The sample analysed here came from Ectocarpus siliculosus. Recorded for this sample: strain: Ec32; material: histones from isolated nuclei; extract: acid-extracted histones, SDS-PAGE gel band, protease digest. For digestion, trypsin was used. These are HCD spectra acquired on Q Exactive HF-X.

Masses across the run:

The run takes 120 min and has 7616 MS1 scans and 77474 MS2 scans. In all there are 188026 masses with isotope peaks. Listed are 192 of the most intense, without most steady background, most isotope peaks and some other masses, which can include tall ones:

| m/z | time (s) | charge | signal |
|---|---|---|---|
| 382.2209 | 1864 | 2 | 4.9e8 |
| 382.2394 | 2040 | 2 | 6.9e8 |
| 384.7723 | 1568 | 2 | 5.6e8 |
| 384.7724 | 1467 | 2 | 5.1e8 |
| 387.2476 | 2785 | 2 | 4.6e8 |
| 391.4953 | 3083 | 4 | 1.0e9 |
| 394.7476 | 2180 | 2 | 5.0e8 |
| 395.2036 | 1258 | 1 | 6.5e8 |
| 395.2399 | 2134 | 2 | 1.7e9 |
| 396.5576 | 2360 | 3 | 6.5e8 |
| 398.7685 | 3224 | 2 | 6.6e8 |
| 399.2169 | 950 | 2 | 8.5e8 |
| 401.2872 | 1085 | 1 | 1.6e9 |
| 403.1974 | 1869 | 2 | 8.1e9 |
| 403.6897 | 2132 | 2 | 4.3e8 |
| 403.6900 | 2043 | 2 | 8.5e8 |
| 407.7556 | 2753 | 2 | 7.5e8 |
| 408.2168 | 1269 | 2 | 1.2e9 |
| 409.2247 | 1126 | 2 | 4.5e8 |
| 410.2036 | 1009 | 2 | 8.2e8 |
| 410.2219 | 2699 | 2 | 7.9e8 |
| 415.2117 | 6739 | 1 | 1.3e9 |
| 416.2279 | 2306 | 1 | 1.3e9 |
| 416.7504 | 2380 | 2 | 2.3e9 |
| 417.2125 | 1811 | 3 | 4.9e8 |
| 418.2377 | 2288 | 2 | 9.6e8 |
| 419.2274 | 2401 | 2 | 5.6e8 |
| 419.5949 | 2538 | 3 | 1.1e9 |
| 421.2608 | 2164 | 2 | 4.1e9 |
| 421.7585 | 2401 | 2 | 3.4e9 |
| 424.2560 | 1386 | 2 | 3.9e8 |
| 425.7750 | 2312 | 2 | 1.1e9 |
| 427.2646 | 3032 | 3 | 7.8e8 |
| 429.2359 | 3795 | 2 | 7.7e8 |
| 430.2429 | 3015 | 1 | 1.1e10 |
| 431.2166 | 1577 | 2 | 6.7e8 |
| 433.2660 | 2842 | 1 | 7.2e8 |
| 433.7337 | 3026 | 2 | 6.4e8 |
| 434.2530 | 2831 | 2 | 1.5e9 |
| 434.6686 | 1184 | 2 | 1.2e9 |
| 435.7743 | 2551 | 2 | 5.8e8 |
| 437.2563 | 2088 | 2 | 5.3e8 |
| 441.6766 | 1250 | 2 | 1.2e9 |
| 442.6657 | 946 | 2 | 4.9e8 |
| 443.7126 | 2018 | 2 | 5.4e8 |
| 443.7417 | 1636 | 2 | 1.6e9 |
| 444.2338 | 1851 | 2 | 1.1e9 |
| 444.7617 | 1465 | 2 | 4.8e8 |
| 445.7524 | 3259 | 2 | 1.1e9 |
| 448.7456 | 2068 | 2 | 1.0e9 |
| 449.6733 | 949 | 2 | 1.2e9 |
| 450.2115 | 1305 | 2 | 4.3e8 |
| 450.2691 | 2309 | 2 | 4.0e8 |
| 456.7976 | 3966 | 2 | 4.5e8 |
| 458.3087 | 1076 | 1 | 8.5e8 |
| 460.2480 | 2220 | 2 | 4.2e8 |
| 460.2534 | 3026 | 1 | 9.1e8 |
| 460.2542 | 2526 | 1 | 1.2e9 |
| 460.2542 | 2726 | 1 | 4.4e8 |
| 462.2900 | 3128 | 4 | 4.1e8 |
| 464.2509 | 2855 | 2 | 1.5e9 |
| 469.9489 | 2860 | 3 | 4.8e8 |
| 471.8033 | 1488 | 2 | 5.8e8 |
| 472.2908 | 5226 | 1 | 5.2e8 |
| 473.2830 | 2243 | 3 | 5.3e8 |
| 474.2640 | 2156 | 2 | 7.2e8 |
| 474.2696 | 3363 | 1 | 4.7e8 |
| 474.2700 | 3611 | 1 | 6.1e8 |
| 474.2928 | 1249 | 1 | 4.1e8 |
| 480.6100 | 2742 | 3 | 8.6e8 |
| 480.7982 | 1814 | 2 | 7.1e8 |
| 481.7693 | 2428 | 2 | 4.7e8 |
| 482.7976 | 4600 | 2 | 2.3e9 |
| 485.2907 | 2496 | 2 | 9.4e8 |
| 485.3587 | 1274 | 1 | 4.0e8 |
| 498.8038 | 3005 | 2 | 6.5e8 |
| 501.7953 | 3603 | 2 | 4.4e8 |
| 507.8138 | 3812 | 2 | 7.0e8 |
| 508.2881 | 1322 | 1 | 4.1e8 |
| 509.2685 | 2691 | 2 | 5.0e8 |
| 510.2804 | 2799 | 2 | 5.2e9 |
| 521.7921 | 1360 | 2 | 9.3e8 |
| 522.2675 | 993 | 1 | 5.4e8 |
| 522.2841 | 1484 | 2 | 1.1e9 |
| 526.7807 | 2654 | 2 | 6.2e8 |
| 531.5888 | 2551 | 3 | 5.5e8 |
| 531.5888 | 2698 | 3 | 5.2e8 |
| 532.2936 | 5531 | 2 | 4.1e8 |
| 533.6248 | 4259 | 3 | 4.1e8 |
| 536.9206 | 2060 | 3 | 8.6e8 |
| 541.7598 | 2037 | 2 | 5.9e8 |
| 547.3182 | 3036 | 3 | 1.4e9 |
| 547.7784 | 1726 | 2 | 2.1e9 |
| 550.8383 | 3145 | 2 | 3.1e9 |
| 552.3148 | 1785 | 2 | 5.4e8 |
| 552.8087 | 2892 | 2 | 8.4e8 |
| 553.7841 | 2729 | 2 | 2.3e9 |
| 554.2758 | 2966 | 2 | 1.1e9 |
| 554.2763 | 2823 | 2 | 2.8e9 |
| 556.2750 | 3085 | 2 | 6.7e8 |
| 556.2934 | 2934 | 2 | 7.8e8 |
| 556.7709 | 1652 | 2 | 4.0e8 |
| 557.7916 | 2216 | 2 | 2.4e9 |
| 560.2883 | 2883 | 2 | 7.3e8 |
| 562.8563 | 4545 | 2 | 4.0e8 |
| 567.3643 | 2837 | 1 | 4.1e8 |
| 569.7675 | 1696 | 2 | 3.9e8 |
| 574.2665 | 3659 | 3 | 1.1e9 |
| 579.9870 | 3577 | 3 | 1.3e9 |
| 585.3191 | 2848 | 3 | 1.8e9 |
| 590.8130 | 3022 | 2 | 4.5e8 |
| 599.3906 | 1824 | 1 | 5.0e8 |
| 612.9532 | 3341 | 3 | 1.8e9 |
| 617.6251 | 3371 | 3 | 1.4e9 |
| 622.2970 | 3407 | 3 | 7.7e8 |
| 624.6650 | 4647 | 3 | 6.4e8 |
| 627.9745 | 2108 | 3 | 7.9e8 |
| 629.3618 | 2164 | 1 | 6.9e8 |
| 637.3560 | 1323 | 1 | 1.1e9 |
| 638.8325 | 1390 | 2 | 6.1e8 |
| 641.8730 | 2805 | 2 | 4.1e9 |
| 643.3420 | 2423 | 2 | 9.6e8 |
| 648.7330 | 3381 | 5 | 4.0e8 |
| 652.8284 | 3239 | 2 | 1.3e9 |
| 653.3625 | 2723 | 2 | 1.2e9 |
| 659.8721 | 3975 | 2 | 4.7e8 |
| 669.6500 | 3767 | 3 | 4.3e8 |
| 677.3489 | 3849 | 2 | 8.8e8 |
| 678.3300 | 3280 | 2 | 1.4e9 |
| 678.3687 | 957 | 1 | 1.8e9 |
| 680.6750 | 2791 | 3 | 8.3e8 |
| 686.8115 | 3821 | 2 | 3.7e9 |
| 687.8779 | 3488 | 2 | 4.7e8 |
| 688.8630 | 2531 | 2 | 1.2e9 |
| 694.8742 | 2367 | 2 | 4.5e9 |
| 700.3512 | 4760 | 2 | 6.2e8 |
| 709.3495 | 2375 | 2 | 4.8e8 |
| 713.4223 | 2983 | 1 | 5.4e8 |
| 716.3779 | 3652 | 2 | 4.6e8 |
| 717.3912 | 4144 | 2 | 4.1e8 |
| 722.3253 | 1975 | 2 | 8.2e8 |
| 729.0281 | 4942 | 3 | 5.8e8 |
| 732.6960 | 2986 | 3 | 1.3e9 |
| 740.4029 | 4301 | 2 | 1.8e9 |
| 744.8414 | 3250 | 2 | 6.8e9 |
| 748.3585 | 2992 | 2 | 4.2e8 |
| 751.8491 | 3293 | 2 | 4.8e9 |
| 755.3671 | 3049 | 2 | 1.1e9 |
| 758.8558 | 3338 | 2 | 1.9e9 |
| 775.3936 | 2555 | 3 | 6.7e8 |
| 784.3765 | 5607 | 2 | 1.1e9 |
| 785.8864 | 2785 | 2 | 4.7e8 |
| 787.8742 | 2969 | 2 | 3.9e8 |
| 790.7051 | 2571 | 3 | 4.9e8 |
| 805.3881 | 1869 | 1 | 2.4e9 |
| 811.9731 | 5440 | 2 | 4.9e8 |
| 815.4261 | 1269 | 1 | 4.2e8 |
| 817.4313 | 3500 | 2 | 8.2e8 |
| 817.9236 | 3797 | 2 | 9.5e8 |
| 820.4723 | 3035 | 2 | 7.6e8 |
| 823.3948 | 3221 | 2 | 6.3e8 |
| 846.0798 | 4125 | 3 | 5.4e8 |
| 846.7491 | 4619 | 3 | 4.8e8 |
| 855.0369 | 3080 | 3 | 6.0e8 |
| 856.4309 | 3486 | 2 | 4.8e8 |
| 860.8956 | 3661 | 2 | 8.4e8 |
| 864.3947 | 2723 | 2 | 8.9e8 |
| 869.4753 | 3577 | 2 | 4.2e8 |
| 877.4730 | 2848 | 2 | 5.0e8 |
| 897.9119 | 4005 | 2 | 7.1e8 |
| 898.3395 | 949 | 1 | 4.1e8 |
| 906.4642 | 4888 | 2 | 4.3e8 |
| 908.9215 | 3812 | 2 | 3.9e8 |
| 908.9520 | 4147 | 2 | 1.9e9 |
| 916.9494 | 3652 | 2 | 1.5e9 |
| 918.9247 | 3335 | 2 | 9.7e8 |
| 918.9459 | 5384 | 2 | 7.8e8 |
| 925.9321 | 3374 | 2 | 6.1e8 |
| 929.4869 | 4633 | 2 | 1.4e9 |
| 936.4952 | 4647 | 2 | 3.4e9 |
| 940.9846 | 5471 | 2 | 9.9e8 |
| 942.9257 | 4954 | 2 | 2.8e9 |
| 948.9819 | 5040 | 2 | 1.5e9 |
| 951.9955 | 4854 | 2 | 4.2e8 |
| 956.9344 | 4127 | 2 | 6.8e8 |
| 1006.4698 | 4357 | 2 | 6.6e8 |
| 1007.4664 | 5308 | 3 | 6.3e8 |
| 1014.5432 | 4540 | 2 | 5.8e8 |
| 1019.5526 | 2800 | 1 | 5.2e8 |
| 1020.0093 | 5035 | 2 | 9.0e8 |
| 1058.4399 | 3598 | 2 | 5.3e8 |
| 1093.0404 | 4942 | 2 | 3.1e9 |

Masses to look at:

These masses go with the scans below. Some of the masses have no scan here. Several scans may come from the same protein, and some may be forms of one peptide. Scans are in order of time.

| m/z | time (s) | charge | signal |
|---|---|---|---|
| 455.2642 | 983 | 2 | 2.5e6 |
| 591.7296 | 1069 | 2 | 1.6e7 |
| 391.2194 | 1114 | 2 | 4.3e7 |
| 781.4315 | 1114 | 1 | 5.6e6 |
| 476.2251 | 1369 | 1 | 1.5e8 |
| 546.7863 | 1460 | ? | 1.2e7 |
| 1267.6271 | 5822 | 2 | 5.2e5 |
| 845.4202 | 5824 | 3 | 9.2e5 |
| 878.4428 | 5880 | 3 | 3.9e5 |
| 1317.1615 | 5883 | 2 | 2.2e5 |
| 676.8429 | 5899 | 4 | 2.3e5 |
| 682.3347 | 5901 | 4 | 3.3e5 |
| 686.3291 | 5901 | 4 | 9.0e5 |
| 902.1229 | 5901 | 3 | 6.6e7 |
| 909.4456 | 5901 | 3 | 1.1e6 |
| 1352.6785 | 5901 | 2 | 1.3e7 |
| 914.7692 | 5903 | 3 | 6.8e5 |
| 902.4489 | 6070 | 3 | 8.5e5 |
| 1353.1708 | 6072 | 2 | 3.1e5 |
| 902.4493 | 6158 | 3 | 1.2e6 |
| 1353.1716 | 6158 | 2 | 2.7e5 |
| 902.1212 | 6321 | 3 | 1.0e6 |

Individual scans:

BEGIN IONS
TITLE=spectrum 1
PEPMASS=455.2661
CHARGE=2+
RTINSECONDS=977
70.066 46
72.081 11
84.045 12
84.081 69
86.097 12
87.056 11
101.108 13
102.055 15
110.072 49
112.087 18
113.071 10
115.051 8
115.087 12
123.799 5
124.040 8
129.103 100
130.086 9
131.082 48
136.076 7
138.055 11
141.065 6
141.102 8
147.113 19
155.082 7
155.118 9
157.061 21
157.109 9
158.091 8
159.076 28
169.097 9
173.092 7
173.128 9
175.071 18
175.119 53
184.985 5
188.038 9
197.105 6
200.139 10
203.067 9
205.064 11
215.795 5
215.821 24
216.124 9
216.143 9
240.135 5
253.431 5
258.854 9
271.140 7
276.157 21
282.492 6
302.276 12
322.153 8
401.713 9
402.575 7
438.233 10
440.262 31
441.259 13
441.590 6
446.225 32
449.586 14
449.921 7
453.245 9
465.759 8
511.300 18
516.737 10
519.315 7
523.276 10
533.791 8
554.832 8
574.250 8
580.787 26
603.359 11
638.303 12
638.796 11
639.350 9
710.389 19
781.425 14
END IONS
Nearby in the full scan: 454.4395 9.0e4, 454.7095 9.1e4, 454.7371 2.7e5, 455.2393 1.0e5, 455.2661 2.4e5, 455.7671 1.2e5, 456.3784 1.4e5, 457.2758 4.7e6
Fragment matches: 175.119: y1 +R, 440.262: y4 +PPA, 511.300: y5 +A, 639.350: y6 +Q, 710.389: y7 +A, 781.425: y8 +A, 200.139: b2 +KA, 157.109: y1-H2O, 158.091: y1-NH3, 453.245: b5-NH3, 101.108: a1, 70.066: imm. P, 84.045: imm. Q-NH3, 84.081: imm. K-NH3, 112.087: imm. R-NH3
Potential peptides:
1) KAAQAPPAR (prob. 0.99)
Source protein: Light harvesting complex protein (LHCP5, D8LDI3)

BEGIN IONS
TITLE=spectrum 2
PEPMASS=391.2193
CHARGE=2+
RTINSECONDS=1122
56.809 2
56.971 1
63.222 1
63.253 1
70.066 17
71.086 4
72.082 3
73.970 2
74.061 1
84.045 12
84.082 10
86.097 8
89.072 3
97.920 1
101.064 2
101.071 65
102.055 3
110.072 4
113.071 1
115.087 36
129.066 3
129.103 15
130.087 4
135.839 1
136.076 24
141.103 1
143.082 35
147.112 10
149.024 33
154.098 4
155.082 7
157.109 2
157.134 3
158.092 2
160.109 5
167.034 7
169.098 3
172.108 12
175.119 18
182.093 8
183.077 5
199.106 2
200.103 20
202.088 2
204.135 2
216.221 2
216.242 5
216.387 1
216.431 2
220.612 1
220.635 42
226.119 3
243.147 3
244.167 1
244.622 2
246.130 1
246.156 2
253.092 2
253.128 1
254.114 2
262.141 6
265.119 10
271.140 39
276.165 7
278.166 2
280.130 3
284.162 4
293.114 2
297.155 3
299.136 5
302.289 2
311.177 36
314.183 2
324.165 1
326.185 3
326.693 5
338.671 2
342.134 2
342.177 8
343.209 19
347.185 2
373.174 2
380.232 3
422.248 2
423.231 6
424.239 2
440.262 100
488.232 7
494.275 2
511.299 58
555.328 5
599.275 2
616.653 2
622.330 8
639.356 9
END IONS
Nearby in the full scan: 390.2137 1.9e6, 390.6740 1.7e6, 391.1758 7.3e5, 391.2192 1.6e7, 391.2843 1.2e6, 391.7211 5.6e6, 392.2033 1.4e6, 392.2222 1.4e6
Relative to scan 1, the neutral mass is about 128.09 Da lighter. The peaks in common include that scan's y1, y4, y5 and y6.
Fragment matches: 175.119: y1 +R, 246.156: y2 +A, 343.209: y3 +P, 440.262: y4 +P, 220.635: y4(2+), 511.299: y5 +A, 639.356: y6 +Q, 143.082: b2 +AA, 271.140: b3 +Q, 342.177: b4 +A, 157.109: y1-H2O, 158.092: y1-NH3, 326.185: y3-NH3, 422.248: y4-H2O, 423.231: y4-NH3, 494.275: y5-NH3, 622.330: y6-NH3, 347.185: y7-NH3(2+), 253.128: b3-H2O, 254.114: b3-NH3, 324.165: b4-H2O, 115.087: a2, 243.147: a3, 314.183: a4, 141.103: internal AP-CO, 169.098: internal AP, 172.108: internal AQ-CO, 200.103: internal AQ, 297.155: internal QAP, 70.066: imm. P, 84.045: imm. Q-NH3, 101.071: imm. Q
Potential peptides:
1) AAQAPPAR (prob. 0.99)
Source protein: Light harvesting complex protein (LHCP5, D8LDI3)

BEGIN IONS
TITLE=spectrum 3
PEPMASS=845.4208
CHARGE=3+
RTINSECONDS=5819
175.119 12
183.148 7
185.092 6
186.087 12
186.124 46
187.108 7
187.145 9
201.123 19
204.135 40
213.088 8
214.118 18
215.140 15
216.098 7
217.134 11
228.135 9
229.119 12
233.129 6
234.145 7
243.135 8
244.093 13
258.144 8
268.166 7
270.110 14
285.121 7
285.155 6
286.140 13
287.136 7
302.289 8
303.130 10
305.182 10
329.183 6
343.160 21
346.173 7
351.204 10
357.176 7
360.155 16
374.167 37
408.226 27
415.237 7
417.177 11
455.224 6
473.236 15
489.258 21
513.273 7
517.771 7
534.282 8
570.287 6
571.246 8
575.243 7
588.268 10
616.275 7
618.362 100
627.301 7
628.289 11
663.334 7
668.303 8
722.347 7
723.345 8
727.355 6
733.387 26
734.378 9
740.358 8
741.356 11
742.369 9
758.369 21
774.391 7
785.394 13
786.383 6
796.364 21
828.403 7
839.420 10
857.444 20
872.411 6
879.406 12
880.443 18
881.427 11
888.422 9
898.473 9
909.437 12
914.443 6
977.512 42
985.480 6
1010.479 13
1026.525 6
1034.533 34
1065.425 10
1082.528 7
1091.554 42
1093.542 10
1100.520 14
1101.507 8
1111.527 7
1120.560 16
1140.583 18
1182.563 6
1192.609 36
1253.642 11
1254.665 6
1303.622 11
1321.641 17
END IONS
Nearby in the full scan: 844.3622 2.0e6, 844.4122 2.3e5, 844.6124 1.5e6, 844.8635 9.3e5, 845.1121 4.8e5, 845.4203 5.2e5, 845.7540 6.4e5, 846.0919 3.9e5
Fragment matches: 204.135: y2 +GK, 351.204: y3 +F, 408.226: y4 +G, 618.362: y6 +PL, 733.387: y7 +D, 977.512: y9 +PF, 489.258: y9(2+), 1034.533: y10 +G, 517.771: y10(2+), 1091.554: y11 +G, 1192.609: y12 +T, 1321.641: y13 +E, 839.420: y17(2+), 303.130: b3 +STN, 374.167: b4 +A, 473.236: b5 +V, 588.268: b6 +D, 758.369: b8 +GL, 857.444: b9 +V, 1100.520: b12 +GAD, 186.124: y2-H2O, 187.108: y2-NH3, 1303.622: y13-H2O, 285.121: b3-H2O, 455.224: b5-H2O, 571.246: b6-NH3, 740.358: b8-H2O, 1082.528: b12-H2O, 346.173: a4, 185.092: internal DP-CO, 186.087: internal NA, 201.123: internal DI-CO, 213.088: internal DP, 215.140: internal IE-CO, 216.098: internal TN, 228.135: internal VGA, 229.119: internal DI, 243.135: internal IE, 244.093: internal GAD, 268.166: internal PLG, 285.155: internal NAV, 286.140: internal AVD, 287.136: internal TNA, 343.160: internal AVDG, 357.176: internal GADI, 360.155: internal PFD, 415.237: internal PLGF, 417.177: internal GPFD
Potential peptides:
1) STNAVDGLVGADIETGGPFDPLGFGK (prob. 0.99)
Source protein: Light harvesting complex protein (LHCP5, D8LDI3)

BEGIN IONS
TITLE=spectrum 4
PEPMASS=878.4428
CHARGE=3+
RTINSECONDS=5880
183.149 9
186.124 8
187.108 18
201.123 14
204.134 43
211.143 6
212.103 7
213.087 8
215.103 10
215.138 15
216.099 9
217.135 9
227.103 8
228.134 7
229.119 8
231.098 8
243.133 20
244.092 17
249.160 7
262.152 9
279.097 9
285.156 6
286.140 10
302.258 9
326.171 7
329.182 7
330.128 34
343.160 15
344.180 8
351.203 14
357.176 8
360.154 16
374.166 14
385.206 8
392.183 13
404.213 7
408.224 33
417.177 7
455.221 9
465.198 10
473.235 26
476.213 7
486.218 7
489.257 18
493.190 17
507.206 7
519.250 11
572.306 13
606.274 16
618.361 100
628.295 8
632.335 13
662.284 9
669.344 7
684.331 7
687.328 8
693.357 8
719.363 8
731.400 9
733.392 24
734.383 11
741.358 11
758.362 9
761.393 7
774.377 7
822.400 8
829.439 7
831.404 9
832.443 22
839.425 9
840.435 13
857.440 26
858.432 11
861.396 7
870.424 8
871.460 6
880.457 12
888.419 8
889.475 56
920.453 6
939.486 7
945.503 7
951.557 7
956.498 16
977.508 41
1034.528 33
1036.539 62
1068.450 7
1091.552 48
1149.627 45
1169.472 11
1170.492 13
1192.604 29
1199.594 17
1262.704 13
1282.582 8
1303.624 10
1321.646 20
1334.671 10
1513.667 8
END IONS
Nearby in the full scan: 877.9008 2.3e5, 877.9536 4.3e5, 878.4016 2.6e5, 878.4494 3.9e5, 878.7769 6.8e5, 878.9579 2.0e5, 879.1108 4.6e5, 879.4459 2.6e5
Compared with scan 3, this peptide measures about 99.07 Da heavier. Shared peaks include scan 3's y6, y7, y9, y9(2+), y10, y11, y12 and y13. Moved by the same mass: that scan's b4 to 473.235 (b5 here), b5 to 572.306 (b6 here), b6 to 687.328 (b7 here), b8 to 857.440 (b9 here), b9 to 956.498 (b10 here).
Fragment matches: 204.134: y2 +GK, 351.203: y3 +F, 408.224: y4 +G, 618.361: y6 +PL, 733.392: y7 +D, 880.457: y8 +F, 977.508: y9 +P, 489.257: y9(2+), 1034.528: y10 +G, 1091.552: y11 +G, 1192.604: y12 +T, 1321.646: y13 +E, 187.108: b2 +VS, 473.235: b5 +TNA, 572.306: b6 +V, 687.328: b7 +D, 857.440: b9 +GL, 956.498: b10 +V, 1199.594: b13 +GAD, 186.124: y2-H2O, 1303.624: y13-H2O, 455.221: b5-H2O, 939.486: b10-NH3, 829.439: a9, 212.103: internal GGP, 216.099: internal TGG, 228.134: internal VGA, 244.092: internal GAD, 285.156: internal NAV, 286.140: internal AVD, 326.171: internal DPL, 343.160: internal AVDG, 344.180: internal IET, 357.176: internal GADI, 360.154: internal PFD, 374.166: internal STNA, 385.206: internal VDGL, 417.177: internal GPFD
Potential peptides:
1) VSTNAVDGLVGADIETGGPFDPLGFGK (prob. 0.99)
Source protein: Light harvesting complex protein (LHCP5, D8LDI3)

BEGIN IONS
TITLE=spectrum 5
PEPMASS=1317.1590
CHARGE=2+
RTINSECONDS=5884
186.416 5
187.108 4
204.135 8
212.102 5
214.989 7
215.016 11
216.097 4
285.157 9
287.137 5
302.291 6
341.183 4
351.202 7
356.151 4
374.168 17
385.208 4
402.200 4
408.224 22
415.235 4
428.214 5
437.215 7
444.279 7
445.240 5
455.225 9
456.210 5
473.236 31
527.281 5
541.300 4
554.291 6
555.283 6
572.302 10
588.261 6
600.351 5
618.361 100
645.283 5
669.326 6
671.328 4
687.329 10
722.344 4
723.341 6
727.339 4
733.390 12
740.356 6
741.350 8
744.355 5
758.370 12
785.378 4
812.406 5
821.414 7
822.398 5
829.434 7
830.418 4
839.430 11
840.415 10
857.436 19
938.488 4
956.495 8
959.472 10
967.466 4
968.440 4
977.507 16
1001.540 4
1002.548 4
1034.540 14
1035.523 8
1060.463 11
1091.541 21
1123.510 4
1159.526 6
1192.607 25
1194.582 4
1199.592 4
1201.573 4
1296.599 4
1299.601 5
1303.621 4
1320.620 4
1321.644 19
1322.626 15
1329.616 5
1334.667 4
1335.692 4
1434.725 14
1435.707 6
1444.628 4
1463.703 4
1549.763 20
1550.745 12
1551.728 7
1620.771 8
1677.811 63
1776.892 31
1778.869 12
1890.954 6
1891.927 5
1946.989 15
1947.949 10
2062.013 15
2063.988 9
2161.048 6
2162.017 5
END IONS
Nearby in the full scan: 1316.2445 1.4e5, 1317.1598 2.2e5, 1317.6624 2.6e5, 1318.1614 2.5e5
The same neutral mass as scan 4, at another charge and at about the same time. The peaks in common include scan 4's y4, y6, y7, y9, y10, y11, y12 and y13.
Fragment matches: 204.135: y2 +GK, 351.202: y3 +F, 408.224: y4 +G, 618.361: y6 +PL, 733.390: y7 +D, 977.507: y9 +PF, 1034.540: y10 +G, 1091.541: y11 +G, 1192.607: y12 +T, 1321.644: y13 +E, 1434.725: y14 +I, 1549.763: y15 +D, 1620.771: y16 +A, 1677.811: y17 +G, 1776.892: y18 +V, 1946.989: y20 +GL, 2062.013: y21 +D, 187.108: b2 +VS, 402.200: b4 +TN, 473.236: b5 +A, 572.302: b6 +V, 687.329: b7 +D, 744.355: b8 +G, 857.436: b9 +L, 956.495: b10 +V, 1199.592: b13 +GAD, 1303.621: y13-H2O, 455.225: b5-H2O, 456.210: b5-NH3, 554.291: b6-H2O, 555.283: b6-NH3, 669.326: b7-H2O, 839.430: b9-H2O, 840.415: b9-NH3, 938.488: b10-H2O, 445.240: a5, 212.102: internal GGP, 216.097: internal TN, 285.157: internal NAV, 287.137: internal TNA, 374.168: internal STNA, 385.208: internal VDGL, 415.235: internal PLGF
Potential peptides:
1) VSTNAVDGLVGADIETGGPFDPLGFGK (prob. 0.99)
Source protein: Light harvesting complex protein (LHCP5, D8LDI3)

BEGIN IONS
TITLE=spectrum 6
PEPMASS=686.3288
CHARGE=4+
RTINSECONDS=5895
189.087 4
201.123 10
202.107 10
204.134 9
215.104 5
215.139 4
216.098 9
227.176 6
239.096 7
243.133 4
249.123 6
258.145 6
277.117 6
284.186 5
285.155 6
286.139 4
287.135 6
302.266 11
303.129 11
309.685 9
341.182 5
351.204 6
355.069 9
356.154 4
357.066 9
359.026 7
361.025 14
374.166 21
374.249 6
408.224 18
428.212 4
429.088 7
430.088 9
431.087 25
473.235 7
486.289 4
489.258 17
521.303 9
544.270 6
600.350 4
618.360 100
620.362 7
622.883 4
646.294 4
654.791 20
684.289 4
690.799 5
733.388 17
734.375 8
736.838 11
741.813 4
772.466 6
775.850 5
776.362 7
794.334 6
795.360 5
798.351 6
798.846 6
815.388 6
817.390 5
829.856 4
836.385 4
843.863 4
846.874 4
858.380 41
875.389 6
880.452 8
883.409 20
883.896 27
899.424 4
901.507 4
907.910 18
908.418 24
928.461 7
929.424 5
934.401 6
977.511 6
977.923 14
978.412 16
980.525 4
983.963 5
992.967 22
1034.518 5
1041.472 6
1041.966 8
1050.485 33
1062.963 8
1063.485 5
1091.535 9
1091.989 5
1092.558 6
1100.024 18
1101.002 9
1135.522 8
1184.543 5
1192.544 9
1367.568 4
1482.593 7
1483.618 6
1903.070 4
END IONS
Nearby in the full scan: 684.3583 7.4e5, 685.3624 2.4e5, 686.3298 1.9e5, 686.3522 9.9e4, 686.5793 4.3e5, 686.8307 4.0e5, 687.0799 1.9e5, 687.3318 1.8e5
Against scan 4, the neutral mass is about 108.98 Da heavier. Recurring here: that scan's y4, y6, y7, y8, y9, y9(2+), y10 and y11.
Fragment matches: 204.134: y2 +GK, 351.204: y3 +F, 408.224: y4 +G, 521.303: y5 +L, 618.360: y6 +P, 309.685: y6(2+), 733.388: y7 +D, 880.452: y8 +F, 977.511: y9 +P, 489.258: y9(2+), 1034.518: y10 +G, 1091.535: y11 +G, 736.838: y14(2+) +IE[Cation:Ca]T, 829.856: y16(2+) +AD, 858.380: y17(2+) +G, 907.910: y18(2+) +V, 992.967: y20(2+) +GL, 1050.485: y21(2+) +D, 1100.024: y22(2+) +V, 1135.522: y23(2+) +A, 1192.544: y24(2+) +N, 258.145: b3 +AVS, 473.235: b5 +TN, 544.270: b6 +A, 815.388: b9 +VDG, 928.461: b10 +L, 983.963: y20-H2O(2+), 1041.472: y21-H2O(2+), 1041.966: y21-NH3(2+), 341.182: b4-H2O, 798.351: b9-NH3, 189.087: internal ST, 215.104: internal VD, 216.098: internal TN, 285.155: internal NAV, 286.139: internal AVD, 287.135: internal TNA, 303.129: internal STN, 374.166: internal STNA, 908.418: y18(2+) iso1
Potential peptides:
1) AVSTNAVDGLVGADIETGGPFDPLGFGK with a calcium ion in place of two protons (+37.947 Da) (unlocalised) (prob. 0.90)
Source protein: Light harvesting complex protein (LHCP5, D8LDI3)

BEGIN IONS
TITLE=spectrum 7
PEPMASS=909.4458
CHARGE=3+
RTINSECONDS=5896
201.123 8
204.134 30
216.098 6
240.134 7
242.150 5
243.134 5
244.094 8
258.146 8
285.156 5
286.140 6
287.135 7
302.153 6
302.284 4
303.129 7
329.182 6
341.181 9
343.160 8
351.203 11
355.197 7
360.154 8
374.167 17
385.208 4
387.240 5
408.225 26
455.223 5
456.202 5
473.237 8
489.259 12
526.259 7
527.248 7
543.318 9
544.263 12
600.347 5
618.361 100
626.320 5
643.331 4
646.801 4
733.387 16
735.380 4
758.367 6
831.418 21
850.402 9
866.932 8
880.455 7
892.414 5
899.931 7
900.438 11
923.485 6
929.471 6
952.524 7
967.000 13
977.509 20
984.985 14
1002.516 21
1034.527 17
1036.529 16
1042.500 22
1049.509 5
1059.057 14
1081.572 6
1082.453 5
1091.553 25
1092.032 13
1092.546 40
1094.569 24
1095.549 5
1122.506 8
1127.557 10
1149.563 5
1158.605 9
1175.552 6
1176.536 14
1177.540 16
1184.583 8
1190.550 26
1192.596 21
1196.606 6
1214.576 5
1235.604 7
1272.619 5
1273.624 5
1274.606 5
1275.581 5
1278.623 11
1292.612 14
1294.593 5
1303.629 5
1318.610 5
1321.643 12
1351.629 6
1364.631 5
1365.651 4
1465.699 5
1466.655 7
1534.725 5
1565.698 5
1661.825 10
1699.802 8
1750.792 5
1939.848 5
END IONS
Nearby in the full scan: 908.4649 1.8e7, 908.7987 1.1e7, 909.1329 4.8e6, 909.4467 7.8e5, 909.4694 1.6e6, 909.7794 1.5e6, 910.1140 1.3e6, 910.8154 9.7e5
Relative to scan 6, the neutral mass is about 15.97 Da lighter. Recurring here: that scan's y4, y6, y7, y8, y9, y9(2+), y10 and y11. Shifted by that mass, divided by the ion's charge: that scan's y17(2+) to 850.402, y18(2+) to 899.931, y20(2+) to 984.985, y21(2+) to 1042.500, y22(2+) to 1092.032.
Fragment matches: 204.134: y2 +GK, 351.203: y3 +F, 408.225: y4 +G, 618.361: y6 +PL, 733.387: y7 +D, 880.455: y8 +F, 977.509: y9 +P, 489.259: y9(2+), 1034.527: y10 +G, 1091.553: y11 +G, 1192.596: y12 +T, 1321.643: y13 +E, 1699.802: y17, 850.402: y17(2+), 899.931: y18(2+) +V, 984.985: y20(2+) +GL, 1042.500: y21(2+) +D, 1092.032: y22(2+) +V, 1127.557: y23(2+) +A, 1184.583: y24(2+) +N, 1278.623: y26(2+) +ST, 258.146: b3 +AVS, 473.237: b5 +TN, 758.367: b8 +AVD, 1292.612: b14, 1534.725: b16 +IE, 1303.629: y13-H2O, 240.134: b3-H2O, 341.181: b4-H2O, 455.223: b5-H2O, 526.259: b6-H2O, 527.248: b6-NH3, 626.320: b7-NH3, 1274.606: b14-H2O, 1275.581: b14-NH3, 216.098: internal TN, 243.134: internal IE, 285.156: internal NAV, 286.140: internal AVD, 287.135: internal TNA, 302.153: internal GPF, 303.129: internal STN, 343.160: internal AVDG, 360.154: internal PFD, 374.167: internal STNA, 385.208: internal VDGL, 900.438: y18(2+) iso1
Potential peptides:
1) AVSTNAVDGLVGADIETGGPFDPLGFGK and a sodium ion in place of a proton (+21.982 Da), position not fixed by the fragments (prob. 0.90)
Source protein: Light harvesting complex protein (LHCP5, D8LDI3)

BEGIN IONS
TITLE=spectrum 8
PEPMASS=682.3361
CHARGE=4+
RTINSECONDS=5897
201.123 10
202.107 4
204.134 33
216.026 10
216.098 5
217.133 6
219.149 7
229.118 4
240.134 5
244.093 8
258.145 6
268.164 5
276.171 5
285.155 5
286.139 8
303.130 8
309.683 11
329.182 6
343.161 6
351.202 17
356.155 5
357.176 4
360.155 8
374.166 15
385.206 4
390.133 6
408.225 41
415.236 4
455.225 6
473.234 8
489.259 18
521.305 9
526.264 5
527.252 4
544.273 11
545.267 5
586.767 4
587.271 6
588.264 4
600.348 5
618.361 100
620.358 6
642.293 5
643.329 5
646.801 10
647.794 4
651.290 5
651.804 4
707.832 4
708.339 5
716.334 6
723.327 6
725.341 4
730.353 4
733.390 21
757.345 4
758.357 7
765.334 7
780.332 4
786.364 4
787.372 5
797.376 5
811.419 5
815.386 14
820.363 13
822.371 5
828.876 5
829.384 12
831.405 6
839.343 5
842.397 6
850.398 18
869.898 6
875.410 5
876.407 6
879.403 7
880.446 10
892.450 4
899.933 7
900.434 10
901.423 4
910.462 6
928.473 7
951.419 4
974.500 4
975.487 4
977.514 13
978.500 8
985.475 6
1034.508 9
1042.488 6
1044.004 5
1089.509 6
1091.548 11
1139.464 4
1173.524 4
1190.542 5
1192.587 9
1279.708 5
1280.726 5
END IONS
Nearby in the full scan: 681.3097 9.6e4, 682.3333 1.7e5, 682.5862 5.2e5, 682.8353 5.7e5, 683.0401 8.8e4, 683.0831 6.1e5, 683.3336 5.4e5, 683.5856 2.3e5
The same neutral mass as scan 7, at another charge and at about the same time. Shared peaks include scan 7's y8, y9, y9(2+), y11, y12, y17(2+), y18(2+) and y21(2+).
Fragment matches: 204.134: y2 +GK, 351.202: y3 +F, 408.225: y4 +G, 521.305: y5 +L, 618.361: y6 +P, 309.683: y6(2+), 733.390: y7 +D, 880.446: y8 +F, 977.514: y9 +P, 489.259: y9(2+), 1091.548: y11 +GG, 1192.587: y12 +T, 786.364: y15(2+) +D[Cation:Na]IE, 850.398: y17(2+) +GA, 899.933: y18(2+) +V, 1042.488: y21(2+) +DGL, 258.145: b3 +AVS, 473.234: b5 +TN, 544.273: b6 +A, 643.329: b7 +V, 758.357: b8 +D, 815.386: b9 +G, 928.473: b10 +L, 240.134: b3-H2O, 455.225: b5-H2O, 526.264: b6-H2O, 527.252: b6-NH3, 797.376: b9-H2O, 910.462: b10-H2O, 216.098: internal TN, 268.164: internal PLG, 285.155: internal NAV, 286.139: internal AVD, 303.130: internal STN, 343.161: internal AVDG, 360.155: internal PFD, 374.166: internal STNA, 385.206: internal VDGL, 415.236: internal PLGF, 900.434: y18(2+) iso1
Potential peptides:
1) AVSTNAVDGLVGADIETGGPFDPLGFGK with a sodium ion in place of a proton (+21.982 Da); the site is not settled (prob. 0.90)
Source protein: Light harvesting complex protein (LHCP5, D8LDI3)

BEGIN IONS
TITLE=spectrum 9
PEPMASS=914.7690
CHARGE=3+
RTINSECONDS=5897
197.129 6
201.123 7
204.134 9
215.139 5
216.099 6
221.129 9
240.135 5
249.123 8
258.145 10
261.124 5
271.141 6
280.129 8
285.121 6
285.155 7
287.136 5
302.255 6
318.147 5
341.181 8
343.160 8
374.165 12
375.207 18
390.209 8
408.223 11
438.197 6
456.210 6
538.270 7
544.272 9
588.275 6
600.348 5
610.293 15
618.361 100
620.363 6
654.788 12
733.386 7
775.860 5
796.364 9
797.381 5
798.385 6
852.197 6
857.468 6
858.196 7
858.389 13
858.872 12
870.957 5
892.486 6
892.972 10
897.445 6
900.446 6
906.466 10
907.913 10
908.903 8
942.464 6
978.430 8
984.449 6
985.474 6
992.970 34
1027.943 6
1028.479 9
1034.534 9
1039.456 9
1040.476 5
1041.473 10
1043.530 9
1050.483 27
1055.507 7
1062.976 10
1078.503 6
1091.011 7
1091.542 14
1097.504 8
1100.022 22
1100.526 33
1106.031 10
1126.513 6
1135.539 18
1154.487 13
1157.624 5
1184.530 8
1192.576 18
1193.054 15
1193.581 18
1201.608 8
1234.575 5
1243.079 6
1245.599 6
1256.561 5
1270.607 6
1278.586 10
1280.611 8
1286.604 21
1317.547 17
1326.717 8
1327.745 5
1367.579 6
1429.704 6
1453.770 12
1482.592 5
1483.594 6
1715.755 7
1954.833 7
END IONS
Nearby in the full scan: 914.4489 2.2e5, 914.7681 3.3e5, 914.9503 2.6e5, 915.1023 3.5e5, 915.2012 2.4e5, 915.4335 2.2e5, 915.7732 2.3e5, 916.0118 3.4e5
Same neutral mass as scan 6, at another charge and at about the same time. A modification may sit on another residue here, which would move the fragments between the two sites. Shared peaks include that scan's y10, y11, y17(2+), y18(2+), y20(2+), y21(2+), y22(2+) and y23(2+).
Fragment matches: 204.134: y2 +GK, 408.223: y4 +GF, 618.361: y6 +PL, 733.386: y7 +D, 1034.534: y10 +GPF, 1091.542: y11 +G, 1715.755: y17, 858.389: y17(2+), 907.913: y18(2+) +V, 992.970: y20(2+) +GL, 1050.483: y21(2+) +D, 1100.022: y22(2+) +V, 1135.539: y23(2+) +A, 1243.079: y25(2+) +TN, 1286.604: y26(2+) +S, 258.145: b3 +AVS, 544.272: b6 +TNA, 984.449: y20-NH3(2+), 1041.473: y21-H2O(2+), 1091.011: y22-H2O(2+), 1234.575: y25-NH3(2+), 240.135: b3-H2O, 341.181: b4-H2O, 456.210: b5-NH3, 797.381: b9-H2O, 216.099: internal TN, 285.155: internal NAV, 287.136: internal TNA, 343.160: internal AVDG, 374.165: internal STNA, 1100.526: y22(2+) iso1
Potential peptides:
1) AVSTNAVDGLVGADIETGGPFDPLGFGK + a calcium ion in place of two protons (+37.947 Da) (site open) (prob. 0.90)
Source protein: Light harvesting complex protein (LHCP5, D8LDI3)

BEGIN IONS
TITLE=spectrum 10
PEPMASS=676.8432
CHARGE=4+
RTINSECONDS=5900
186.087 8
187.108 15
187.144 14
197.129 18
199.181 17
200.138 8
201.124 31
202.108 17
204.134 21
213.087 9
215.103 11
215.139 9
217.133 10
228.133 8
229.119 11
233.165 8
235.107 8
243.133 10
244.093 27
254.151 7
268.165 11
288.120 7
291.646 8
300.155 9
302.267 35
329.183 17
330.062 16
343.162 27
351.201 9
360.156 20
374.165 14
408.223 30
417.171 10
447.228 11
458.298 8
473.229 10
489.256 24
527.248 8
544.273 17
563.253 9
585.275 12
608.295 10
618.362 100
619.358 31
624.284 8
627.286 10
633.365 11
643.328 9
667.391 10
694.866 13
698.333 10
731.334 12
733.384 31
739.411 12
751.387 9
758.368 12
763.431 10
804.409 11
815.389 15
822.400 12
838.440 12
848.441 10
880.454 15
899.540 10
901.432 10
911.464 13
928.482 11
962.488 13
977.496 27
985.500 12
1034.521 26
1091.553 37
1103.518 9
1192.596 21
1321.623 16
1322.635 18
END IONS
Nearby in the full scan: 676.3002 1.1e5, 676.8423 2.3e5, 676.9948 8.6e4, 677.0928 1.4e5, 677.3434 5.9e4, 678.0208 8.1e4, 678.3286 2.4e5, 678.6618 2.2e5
Against scan 8, the neutral mass is about 21.97 Da lighter. Shared peaks include that scan's y4, y6, y7, y8, y9, y9(2+), y11 and y12.
Fragment matches: 204.134: y2 +GK, 351.201: y3 +F, 408.223: y4 +G, 618.362: y6 +PL, 733.384: y7 +D, 880.454: y8 +F, 977.496: y9 +P, 489.256: y9(2+), 1034.521: y10 +G, 1091.553: y11 +G, 1192.596: y12 +T, 1321.623: y13 +E, 473.229: b5, 544.273: b6 +A, 758.368: b8 +VD, 815.389: b9 +G, 928.482: b10 +L, 187.108: y2-NH3, 527.248: b6-NH3, 911.464: b10-NH3, 228.133: internal VGA, 244.093: internal GAD, 268.165: internal PLG, 288.120: internal ETG, 300.155: internal ADI, 343.162: internal AVDG, 360.156: internal PFD, 374.165: internal STNA, 1322.635: y13 iso1
Potential peptides:
1) AVSTNAVDGLVGADIETGGPFDPLGFGK (prob. 0.99)
Source protein: Light harvesting complex protein (LHCP5, D8LDI3)

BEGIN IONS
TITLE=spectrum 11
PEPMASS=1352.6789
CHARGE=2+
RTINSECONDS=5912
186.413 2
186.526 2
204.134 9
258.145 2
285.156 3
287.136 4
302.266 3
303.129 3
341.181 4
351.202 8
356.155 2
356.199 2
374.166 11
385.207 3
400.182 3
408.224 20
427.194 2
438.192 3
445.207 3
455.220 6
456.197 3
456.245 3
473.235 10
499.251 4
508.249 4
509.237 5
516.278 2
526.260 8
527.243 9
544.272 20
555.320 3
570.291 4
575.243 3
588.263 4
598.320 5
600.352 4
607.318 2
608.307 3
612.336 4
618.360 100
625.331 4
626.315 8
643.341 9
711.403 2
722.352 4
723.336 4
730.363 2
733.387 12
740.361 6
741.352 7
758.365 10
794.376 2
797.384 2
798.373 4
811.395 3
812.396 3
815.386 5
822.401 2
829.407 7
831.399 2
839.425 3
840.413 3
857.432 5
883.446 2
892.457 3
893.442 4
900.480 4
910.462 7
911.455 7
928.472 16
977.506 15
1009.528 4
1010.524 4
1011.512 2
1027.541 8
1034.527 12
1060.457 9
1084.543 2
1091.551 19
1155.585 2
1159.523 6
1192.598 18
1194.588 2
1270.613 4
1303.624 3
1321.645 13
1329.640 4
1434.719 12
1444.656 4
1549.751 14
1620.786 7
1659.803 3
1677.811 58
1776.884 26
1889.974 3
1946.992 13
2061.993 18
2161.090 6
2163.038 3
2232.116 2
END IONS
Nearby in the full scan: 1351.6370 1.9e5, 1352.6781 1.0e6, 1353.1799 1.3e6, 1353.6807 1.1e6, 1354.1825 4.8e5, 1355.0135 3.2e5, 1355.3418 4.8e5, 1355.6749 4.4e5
The same neutral mass as scan 10, in a different charge state and at about the same time. The peaks in common include scan 10's y4, y6, y7, y9, y10, y11, y12 and y13.
Fragment matches: 204.134: y2 +GK, 351.202: y3 +F, 408.224: y4 +G, 618.360: y6 +PL, 733.387: y7 +D, 977.506: y9 +PF, 1034.527: y10 +G, 1091.551: y11 +G, 1192.598: y12 +T, 1321.645: y13 +E, 1434.719: y14 +I, 1549.751: y15 +D, 1620.786: y16 +A, 1677.811: y17 +G, 1776.884: y18 +V, 1889.974: y19 +L, 1946.992: y20 +G, 2061.993: y21 +D, 2161.090: y22 +V, 2232.116: y23 +A, 258.145: b3 +AVS, 473.235: b5 +TN, 544.272: b6 +A, 643.341: b7 +V, 758.365: b8 +D, 815.386: b9 +G, 928.472: b10 +L, 1027.541: b11 +V, 1270.613: b14 +GAD, 1303.624: y13-H2O, 1659.803: y17-H2O, 341.181: b4-H2O, 455.220: b5-H2O, 526.260: b6-H2O, 527.243: b6-NH3, 625.331: b7-H2O, 626.315: b7-NH3, 740.361: b8-H2O, 797.384: b9-H2O, 910.462: b10-H2O, 911.455: b10-NH3, 1009.528: b11-H2O, 1010.524: b11-NH3, 516.278: a6, 900.480: a10, 285.156: internal NAV, 287.136: internal TNA, 303.129: internal STN, 374.166: internal STNA, 385.207: internal VDGL, 400.182: internal NAVD, 570.291: internal PFDPL
Potential peptides:
1) AVSTNAVDGLVGADIETGGPFDPLGFGK (prob. 0.99)
Source protein: Light harvesting complex protein (LHCP5, D8LDI3)

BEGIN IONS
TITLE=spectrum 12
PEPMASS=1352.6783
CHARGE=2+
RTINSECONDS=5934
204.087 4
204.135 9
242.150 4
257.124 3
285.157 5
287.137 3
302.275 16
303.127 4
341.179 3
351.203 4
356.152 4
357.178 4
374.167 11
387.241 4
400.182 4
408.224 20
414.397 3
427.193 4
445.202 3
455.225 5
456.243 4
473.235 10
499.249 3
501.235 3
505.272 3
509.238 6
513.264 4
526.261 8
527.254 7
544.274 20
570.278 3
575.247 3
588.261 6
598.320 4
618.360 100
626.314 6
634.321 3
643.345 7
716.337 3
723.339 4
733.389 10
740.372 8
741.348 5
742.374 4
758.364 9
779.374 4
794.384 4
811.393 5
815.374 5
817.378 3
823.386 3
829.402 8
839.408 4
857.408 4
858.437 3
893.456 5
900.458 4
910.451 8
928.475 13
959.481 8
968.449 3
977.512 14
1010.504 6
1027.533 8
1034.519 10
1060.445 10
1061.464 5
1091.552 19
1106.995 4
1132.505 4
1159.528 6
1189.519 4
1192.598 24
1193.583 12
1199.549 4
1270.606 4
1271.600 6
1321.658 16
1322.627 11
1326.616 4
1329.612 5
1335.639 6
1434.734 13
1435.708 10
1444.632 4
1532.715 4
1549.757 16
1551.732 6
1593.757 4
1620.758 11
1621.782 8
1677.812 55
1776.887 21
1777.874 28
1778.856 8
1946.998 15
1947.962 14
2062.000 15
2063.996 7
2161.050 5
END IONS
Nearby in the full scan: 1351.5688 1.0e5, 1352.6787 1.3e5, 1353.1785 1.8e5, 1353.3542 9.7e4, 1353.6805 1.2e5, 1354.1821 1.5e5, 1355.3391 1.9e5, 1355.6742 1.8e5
The same precursor as scan 11 and at about the same time. The peaks in common include that scan's y14, y15, y16, y17, y18, y20, y21 and y22.
Fragment matches: 204.135: y2 +GK, 351.203: y3 +F, 408.224: y4 +G, 618.360: y6 +PL, 733.389: y7 +D, 977.512: y9 +PF, 1034.519: y10 +G, 1091.552: y11 +G, 1192.598: y12 +T, 1321.658: y13 +E, 1434.734: y14 +I, 1549.757: y15 +D, 1620.758: y16 +A, 1677.812: y17 +G, 839.408: y17(2+), 1776.887: y18 +V, 1946.998: y20 +GL, 2062.000: y21 +D, 2161.050: y22 +V, 473.235: b5, 544.274: b6 +A, 643.345: b7 +V, 758.364: b8 +D, 815.374: b9 +G, 928.475: b10 +L, 1027.533: b11 +V, 1270.606: b14 +GAD, 959.481: y9-H2O, 1532.715: y15-NH3, 341.179: b4-H2O, 455.225: b5-H2O, 526.261: b6-H2O, 527.254: b6-NH3, 626.314: b7-NH3, 740.372: b8-H2O, 741.348: b8-NH3, 910.451: b10-H2O, 1010.504: b11-NH3, 285.157: internal NAV, 287.137: internal TNA, 303.127: internal STN, 357.178: internal GADI, 374.167: internal STNA, 400.182: internal NAVD, 1271.600: b14 iso1
Potential peptides:
1) AVSTNAVDGLVGADIETGGPFDPLGFGK (prob. 0.99)
Source protein: Light harvesting complex protein (LHCP5, D8LDI3)

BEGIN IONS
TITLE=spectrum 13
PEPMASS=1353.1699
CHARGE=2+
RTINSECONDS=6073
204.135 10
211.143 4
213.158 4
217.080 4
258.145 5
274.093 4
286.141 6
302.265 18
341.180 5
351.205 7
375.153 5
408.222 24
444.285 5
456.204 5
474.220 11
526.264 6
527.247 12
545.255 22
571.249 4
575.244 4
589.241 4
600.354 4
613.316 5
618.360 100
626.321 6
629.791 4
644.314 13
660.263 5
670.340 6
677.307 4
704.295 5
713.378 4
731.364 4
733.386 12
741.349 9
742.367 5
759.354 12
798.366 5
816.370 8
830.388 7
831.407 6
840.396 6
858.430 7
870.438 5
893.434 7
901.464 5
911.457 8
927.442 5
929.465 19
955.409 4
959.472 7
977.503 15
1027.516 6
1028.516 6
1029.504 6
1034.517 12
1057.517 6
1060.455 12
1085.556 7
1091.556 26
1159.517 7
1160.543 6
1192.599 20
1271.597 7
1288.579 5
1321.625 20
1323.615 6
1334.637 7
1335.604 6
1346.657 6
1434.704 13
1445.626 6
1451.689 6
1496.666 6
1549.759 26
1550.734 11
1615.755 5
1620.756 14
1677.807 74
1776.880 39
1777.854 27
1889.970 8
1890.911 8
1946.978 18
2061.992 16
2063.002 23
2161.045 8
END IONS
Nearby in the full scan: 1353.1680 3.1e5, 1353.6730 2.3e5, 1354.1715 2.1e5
Relative to scan 10, this peptide measures about 0.98 Da heavier. Recurring here: scan 10's y4, y6, y7, y9, y10, y11, y12 and y13. Shifted by that mass: scan 10's b5 to 474.220, b6 to 545.255, b8 to 759.354, b9 to 816.370, b10 to 929.465.
Fragment matches: 204.135: y2 +GK, 351.205: y3 +F, 408.222: y4 +G, 618.360: y6 +PL, 733.386: y7 +D, 977.503: y9 +PF, 1034.517: y10 +G, 1091.556: y11 +G, 1192.599: y12 +T, 1321.625: y13 +E, 1434.704: y14 +I, 1549.759: y15 +D, 1677.807: y17 +GA, 1776.880: y18 +V, 1889.970: y19 +L, 1946.978: y20 +G, 2061.992: y21 +D, 2161.045: y22 +V, 258.145: b3 +AVS, 474.220: b5 +TN[Deamidated], 545.255: b6 +A, 644.314: b7 +V, 759.354: b8 +D, 816.370: b9 +G, 929.465: b10 +L, 1028.516: b11 +V, 1085.556: b12 +G, 1271.597: b14 +AD, 830.388: y17-H2O(2+), 341.180: b4-H2O, 456.204: b5-H2O, 527.247: b6-H2O, 626.321: b7-H2O, 741.349: b8-H2O, 798.366: b9-H2O, 911.457: b10-H2O, 901.464: a10, 211.143: internal PL, 213.158: internal LV, 217.080: internal TN[Deamidated], 286.141: internal N[Deamidated]AV, 375.153: internal STN[Deamidated]A, 2063.002: y21 iso1
Potential peptides:
1) AVSTN[Deamidated]AVDGLVGADIETGGPFDPLGFGK (prob. 0.99)
Source protein: Light harvesting complex protein (LHCP5, D8LDI3)

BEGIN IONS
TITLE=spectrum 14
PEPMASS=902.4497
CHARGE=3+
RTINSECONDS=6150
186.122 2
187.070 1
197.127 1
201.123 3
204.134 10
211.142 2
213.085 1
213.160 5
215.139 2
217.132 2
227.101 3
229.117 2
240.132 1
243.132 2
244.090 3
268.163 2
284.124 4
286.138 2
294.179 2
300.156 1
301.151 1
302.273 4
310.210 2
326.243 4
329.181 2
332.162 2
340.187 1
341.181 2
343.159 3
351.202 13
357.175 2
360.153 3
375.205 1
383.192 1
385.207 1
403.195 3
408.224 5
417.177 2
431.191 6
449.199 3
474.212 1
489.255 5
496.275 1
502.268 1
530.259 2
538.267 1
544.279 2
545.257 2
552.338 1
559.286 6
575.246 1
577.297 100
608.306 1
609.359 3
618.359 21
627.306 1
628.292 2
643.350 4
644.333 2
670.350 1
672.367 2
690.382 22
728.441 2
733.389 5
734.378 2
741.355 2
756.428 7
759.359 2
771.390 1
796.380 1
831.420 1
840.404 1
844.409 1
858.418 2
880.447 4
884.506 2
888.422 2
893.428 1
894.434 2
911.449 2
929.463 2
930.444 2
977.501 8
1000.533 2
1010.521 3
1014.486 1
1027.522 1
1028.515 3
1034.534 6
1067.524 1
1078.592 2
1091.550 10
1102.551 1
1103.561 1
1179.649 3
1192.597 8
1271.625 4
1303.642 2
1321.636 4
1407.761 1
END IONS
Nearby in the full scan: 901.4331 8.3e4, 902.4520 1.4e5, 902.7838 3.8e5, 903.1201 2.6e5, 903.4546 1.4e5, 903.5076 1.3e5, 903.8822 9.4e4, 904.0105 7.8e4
Same neutral mass as scan 13, at another charge. Shared peaks include that scan's y4, y6, y7, y9, y10, y11, y12 and y13.
Fragment matches: 204.134: y2 +GK, 351.202: y3 +F, 408.224: y4 +G, 618.359: y6 +PL, 733.389: y7 +D, 880.447: y8 +F, 977.501: y9 +P, 489.255: y9(2+), 1034.534: y10 +G, 1091.550: y11 +G, 1192.597: y12 +T, 1321.636: y13 +E, 474.212: b5, 545.257: b6 +A, 644.333: b7 +V, 759.359: b8 +D, 929.463: b10 +GL, 1028.515: b11 +V, 1271.625: b14 +GAD, 186.122: y2-H2O, 1303.642: y13-H2O, 240.132: b3-H2O, 341.181: b4-H2O, 627.306: b7-NH3, 741.355: b8-H2O, 911.449: b10-H2O, 1010.521: b11-H2O, 1067.524: b12-H2O, 1000.533: a11, 244.090: internal GAD, 268.163: internal PLG, 286.138: internal N[Deamidated]AV, 300.156: internal ADI, 343.159: internal AVDG, 357.175: internal GADI, 360.153: internal PFD, 375.205: internal LGFG, 383.192: internal DPLG, 385.207: internal VDGL, 417.177: internal GPFD
Potential peptides:
1) AVSTN[Deamidated]AVDGLVGADIETGGPFDPLGFGK (prob. 0.98)
Source protein: Light harvesting complex protein (LHCP5, D8LDI3)

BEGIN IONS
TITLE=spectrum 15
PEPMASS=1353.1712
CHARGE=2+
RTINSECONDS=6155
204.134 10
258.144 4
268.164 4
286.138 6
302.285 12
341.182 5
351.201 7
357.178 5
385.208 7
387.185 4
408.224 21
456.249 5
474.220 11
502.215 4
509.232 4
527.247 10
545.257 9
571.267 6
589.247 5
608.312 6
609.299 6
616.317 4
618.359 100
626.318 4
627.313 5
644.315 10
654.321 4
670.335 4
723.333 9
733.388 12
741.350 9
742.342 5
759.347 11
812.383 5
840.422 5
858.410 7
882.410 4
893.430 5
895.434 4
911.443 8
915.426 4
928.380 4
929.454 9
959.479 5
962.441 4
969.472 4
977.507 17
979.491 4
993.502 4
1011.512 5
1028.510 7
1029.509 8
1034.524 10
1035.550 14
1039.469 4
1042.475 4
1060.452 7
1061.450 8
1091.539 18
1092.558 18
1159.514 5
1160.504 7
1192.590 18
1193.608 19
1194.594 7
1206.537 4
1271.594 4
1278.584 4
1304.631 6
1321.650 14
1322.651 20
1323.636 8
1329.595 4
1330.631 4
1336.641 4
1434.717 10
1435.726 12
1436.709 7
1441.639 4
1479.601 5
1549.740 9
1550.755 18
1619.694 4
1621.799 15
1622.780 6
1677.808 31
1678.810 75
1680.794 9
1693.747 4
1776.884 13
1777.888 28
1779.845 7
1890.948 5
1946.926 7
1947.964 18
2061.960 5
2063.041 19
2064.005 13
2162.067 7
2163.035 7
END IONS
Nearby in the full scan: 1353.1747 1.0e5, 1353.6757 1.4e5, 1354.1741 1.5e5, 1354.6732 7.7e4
The same neutral mass as scan 14, in a different charge state and at about the same time. Shared peaks include that scan's y4, y6, y7, y9, y10, y11, y12 and y13.
Fragment matches: 204.134: y2 +GK, 351.201: y3 +F, 408.224: y4 +G, 618.359: y6 +PL, 733.388: y7 +D, 977.507: y9 +PF, 1034.524: y10 +G, 1091.539: y11 +G, 1192.590: y12 +T, 1321.650: y13 +E, 1434.717: y14 +I, 1549.740: y15 +D, 1677.808: y17 +GA, 1776.884: y18 +V, 258.144: b3 +AVS, 474.220: b5 +TN[Deamidated], 545.257: b6 +A, 644.315: b7 +V, 759.347: b8 +D, 929.454: b10 +GL, 1028.510: b11 +V, 1271.594: b14 +GAD, 1304.631: y13-NH3, 341.182: b4-H2O, 527.247: b6-H2O, 626.318: b7-H2O, 741.350: b8-H2O, 911.443: b10-H2O, 1011.512: b11-NH3, 268.164: internal PLG, 286.138: internal N[Deamidated]AV, 357.178: internal GADI, 385.208: internal VDGL, 387.185: internal TN[Deamidated]AV, 627.313: internal PFDPLG, 1029.509: b11 iso1, 1322.651: y13 iso1, 1435.726: y14 iso1
Potential peptides:
1) AVSTN[Deamidated]AVDGLVGADIETGGPFDPLGFGK (prob. 0.99)
Source protein: Light harvesting complex protein (LHCP5, D8LDI3)

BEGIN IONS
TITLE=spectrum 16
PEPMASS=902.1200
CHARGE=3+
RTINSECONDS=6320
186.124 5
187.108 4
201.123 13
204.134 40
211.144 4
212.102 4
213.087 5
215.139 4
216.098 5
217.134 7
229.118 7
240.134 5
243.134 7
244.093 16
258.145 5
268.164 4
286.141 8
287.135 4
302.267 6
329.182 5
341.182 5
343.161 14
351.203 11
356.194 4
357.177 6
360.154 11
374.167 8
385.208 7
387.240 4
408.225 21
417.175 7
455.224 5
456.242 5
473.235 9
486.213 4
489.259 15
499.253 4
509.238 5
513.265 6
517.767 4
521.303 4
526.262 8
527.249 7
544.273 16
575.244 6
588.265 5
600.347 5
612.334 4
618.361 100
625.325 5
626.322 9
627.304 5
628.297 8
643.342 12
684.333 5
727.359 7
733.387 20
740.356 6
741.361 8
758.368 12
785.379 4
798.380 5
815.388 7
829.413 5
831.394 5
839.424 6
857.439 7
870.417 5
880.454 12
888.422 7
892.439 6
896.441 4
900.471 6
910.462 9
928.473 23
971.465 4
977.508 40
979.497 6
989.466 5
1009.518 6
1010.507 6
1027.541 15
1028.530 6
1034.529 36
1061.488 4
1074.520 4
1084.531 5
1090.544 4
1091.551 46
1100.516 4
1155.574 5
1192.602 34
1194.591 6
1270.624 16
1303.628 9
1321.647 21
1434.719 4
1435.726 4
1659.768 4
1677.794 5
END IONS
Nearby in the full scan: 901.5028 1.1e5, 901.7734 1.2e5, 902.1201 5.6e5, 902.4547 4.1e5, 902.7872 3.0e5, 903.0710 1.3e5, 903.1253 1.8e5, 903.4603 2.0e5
The same neutral mass as scan 12, at another charge, but 6 min later. Shared peaks include scan 12's y6, y7, y9, y10, y11, y12, y13 and y14.
Fragment matches: 204.134: y2 +GK, 351.203: y3 +F, 408.225: y4 +G, 521.303: y5 +L, 618.361: y6 +P, 733.387: y7 +D, 880.454: y8 +F, 977.508: y9 +P, 489.259: y9(2+), 1034.529: y10 +G, 517.767: y10(2+), 1091.551: y11 +G, 1192.602: y12 +T, 1321.647: y13 +E, 1434.719: y14 +I, 258.145: b3 +AVS, 473.235: b5 +TN, 544.273: b6 +A, 643.342: b7 +V, 758.368: b8 +D, 815.388: b9 +G, 928.473: b10 +L, 1027.541: b11 +V, 1270.624: b14 +GAD, 186.124: y2-H2O, 187.108: y2-NH3, 1074.520: y11-NH3, 1303.628: y13-H2O, 240.134: b3-H2O, 341.182: b4-H2O, 455.224: b5-H2O, 526.262: b6-H2O, 527.249: b6-NH3, 625.325: b7-H2O, 740.356: b8-H2O, 910.462: b10-H2O, 1010.507: b11-NH3, 896.441: precursor-NH3(3+), 201.123: internal DI-CO, 211.144: internal PL, 212.102: internal GGP, 213.087: internal DP, 215.139: internal IE-CO, 216.098: internal TN, 229.118: internal DI, 243.134: internal IE, 244.093: internal GAD, 268.164: internal PLG, 286.141: internal AVD, 287.135: internal TNA, 343.161: internal AVDG, 357.177: internal GADI, 360.154: internal PFD, 374.167: internal STNA, 385.208: internal VDGL, 417.175: internal GPFD, 1435.726: y14 iso1
Potential peptides:
1) AVSTNAVDGLVGADIETGGPFDPLGFGK (prob. 0.99)
Source protein: Light harvesting complex protein (LHCP5, D8LDI3)

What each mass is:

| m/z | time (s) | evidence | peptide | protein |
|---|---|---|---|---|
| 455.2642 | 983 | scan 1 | KAAQAPPAR | LHCP5 |
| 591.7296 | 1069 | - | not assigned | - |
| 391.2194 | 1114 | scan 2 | AAQAPPAR | LHCP5 |
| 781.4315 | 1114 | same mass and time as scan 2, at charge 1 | AAQAPPAR | LHCP5 |
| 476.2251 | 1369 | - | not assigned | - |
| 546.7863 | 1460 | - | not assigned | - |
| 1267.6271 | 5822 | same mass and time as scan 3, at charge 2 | STNAVDGLVGADIETGGPFDPLGFGK | LHCP5 |
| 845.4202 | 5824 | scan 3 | STNAVDGLVGADIETGGPFDPLGFGK | LHCP5 |
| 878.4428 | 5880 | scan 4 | VSTNAVDGLVGADIETGGPFDPLGFGK | LHCP5 |
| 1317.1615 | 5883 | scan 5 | VSTNAVDGLVGADIETGGPFDPLGFGK | LHCP5 |
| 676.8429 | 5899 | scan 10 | AVSTNAVDGLVGADIETGGPFDPLGFGK | LHCP5 |
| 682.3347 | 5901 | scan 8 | AVSTNAVDGLVGADIETGGPFDPLGFGK + a sodium ion in place of a proton (+21.982 Da) (site open) | LHCP5 |
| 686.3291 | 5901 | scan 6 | AVSTNAVDGLVGADIETGGPFDPLGFGK and a calcium ion in place of two protons (+37.947 Da), position not fixed by the fragments | LHCP5 |
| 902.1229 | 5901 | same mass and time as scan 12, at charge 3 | AVSTNAVDGLVGADIETGGPFDPLGFGK | LHCP5 |
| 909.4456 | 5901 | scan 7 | AVSTNAVDGLVGADIETGGPFDPLGFGK with a sodium ion in place of a proton (+21.982 Da) (unlocalised) | LHCP5 |
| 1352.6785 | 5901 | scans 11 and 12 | AVSTNAVDGLVGADIETGGPFDPLGFGK | LHCP5 |
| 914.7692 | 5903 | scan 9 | AVSTNAVDGLVGADIETGGPFDPLGFGK + a calcium ion in place of two protons (+37.947 Da) (site open) | LHCP5 |
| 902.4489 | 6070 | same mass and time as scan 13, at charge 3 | AVSTN[Deamidated]AVDGLVGADIETGGPFDPLGFGK | LHCP5 |
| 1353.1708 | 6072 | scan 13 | AVSTN[Deamidated]AVDGLVGADIETGGPFDPLGFGK | LHCP5 |
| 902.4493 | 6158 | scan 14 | AVSTN[Deamidated]AVDGLVGADIETGGPFDPLGFGK | LHCP5 |
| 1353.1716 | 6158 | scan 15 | AVSTN[Deamidated]AVDGLVGADIETGGPFDPLGFGK | LHCP5 |
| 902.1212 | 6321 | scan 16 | AVSTNAVDGLVGADIETGGPFDPLGFGK | LHCP5 |

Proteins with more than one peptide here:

- Scans 1, 2, 3, 4, 5, 6, 7, 8, 9, 10, 11, 12, 13, 14, 15 and 16: 5 peptides of Light harvesting complex protein (LHCP5, D8LDI3). These scans cover residues 46-82 of its 231 residues.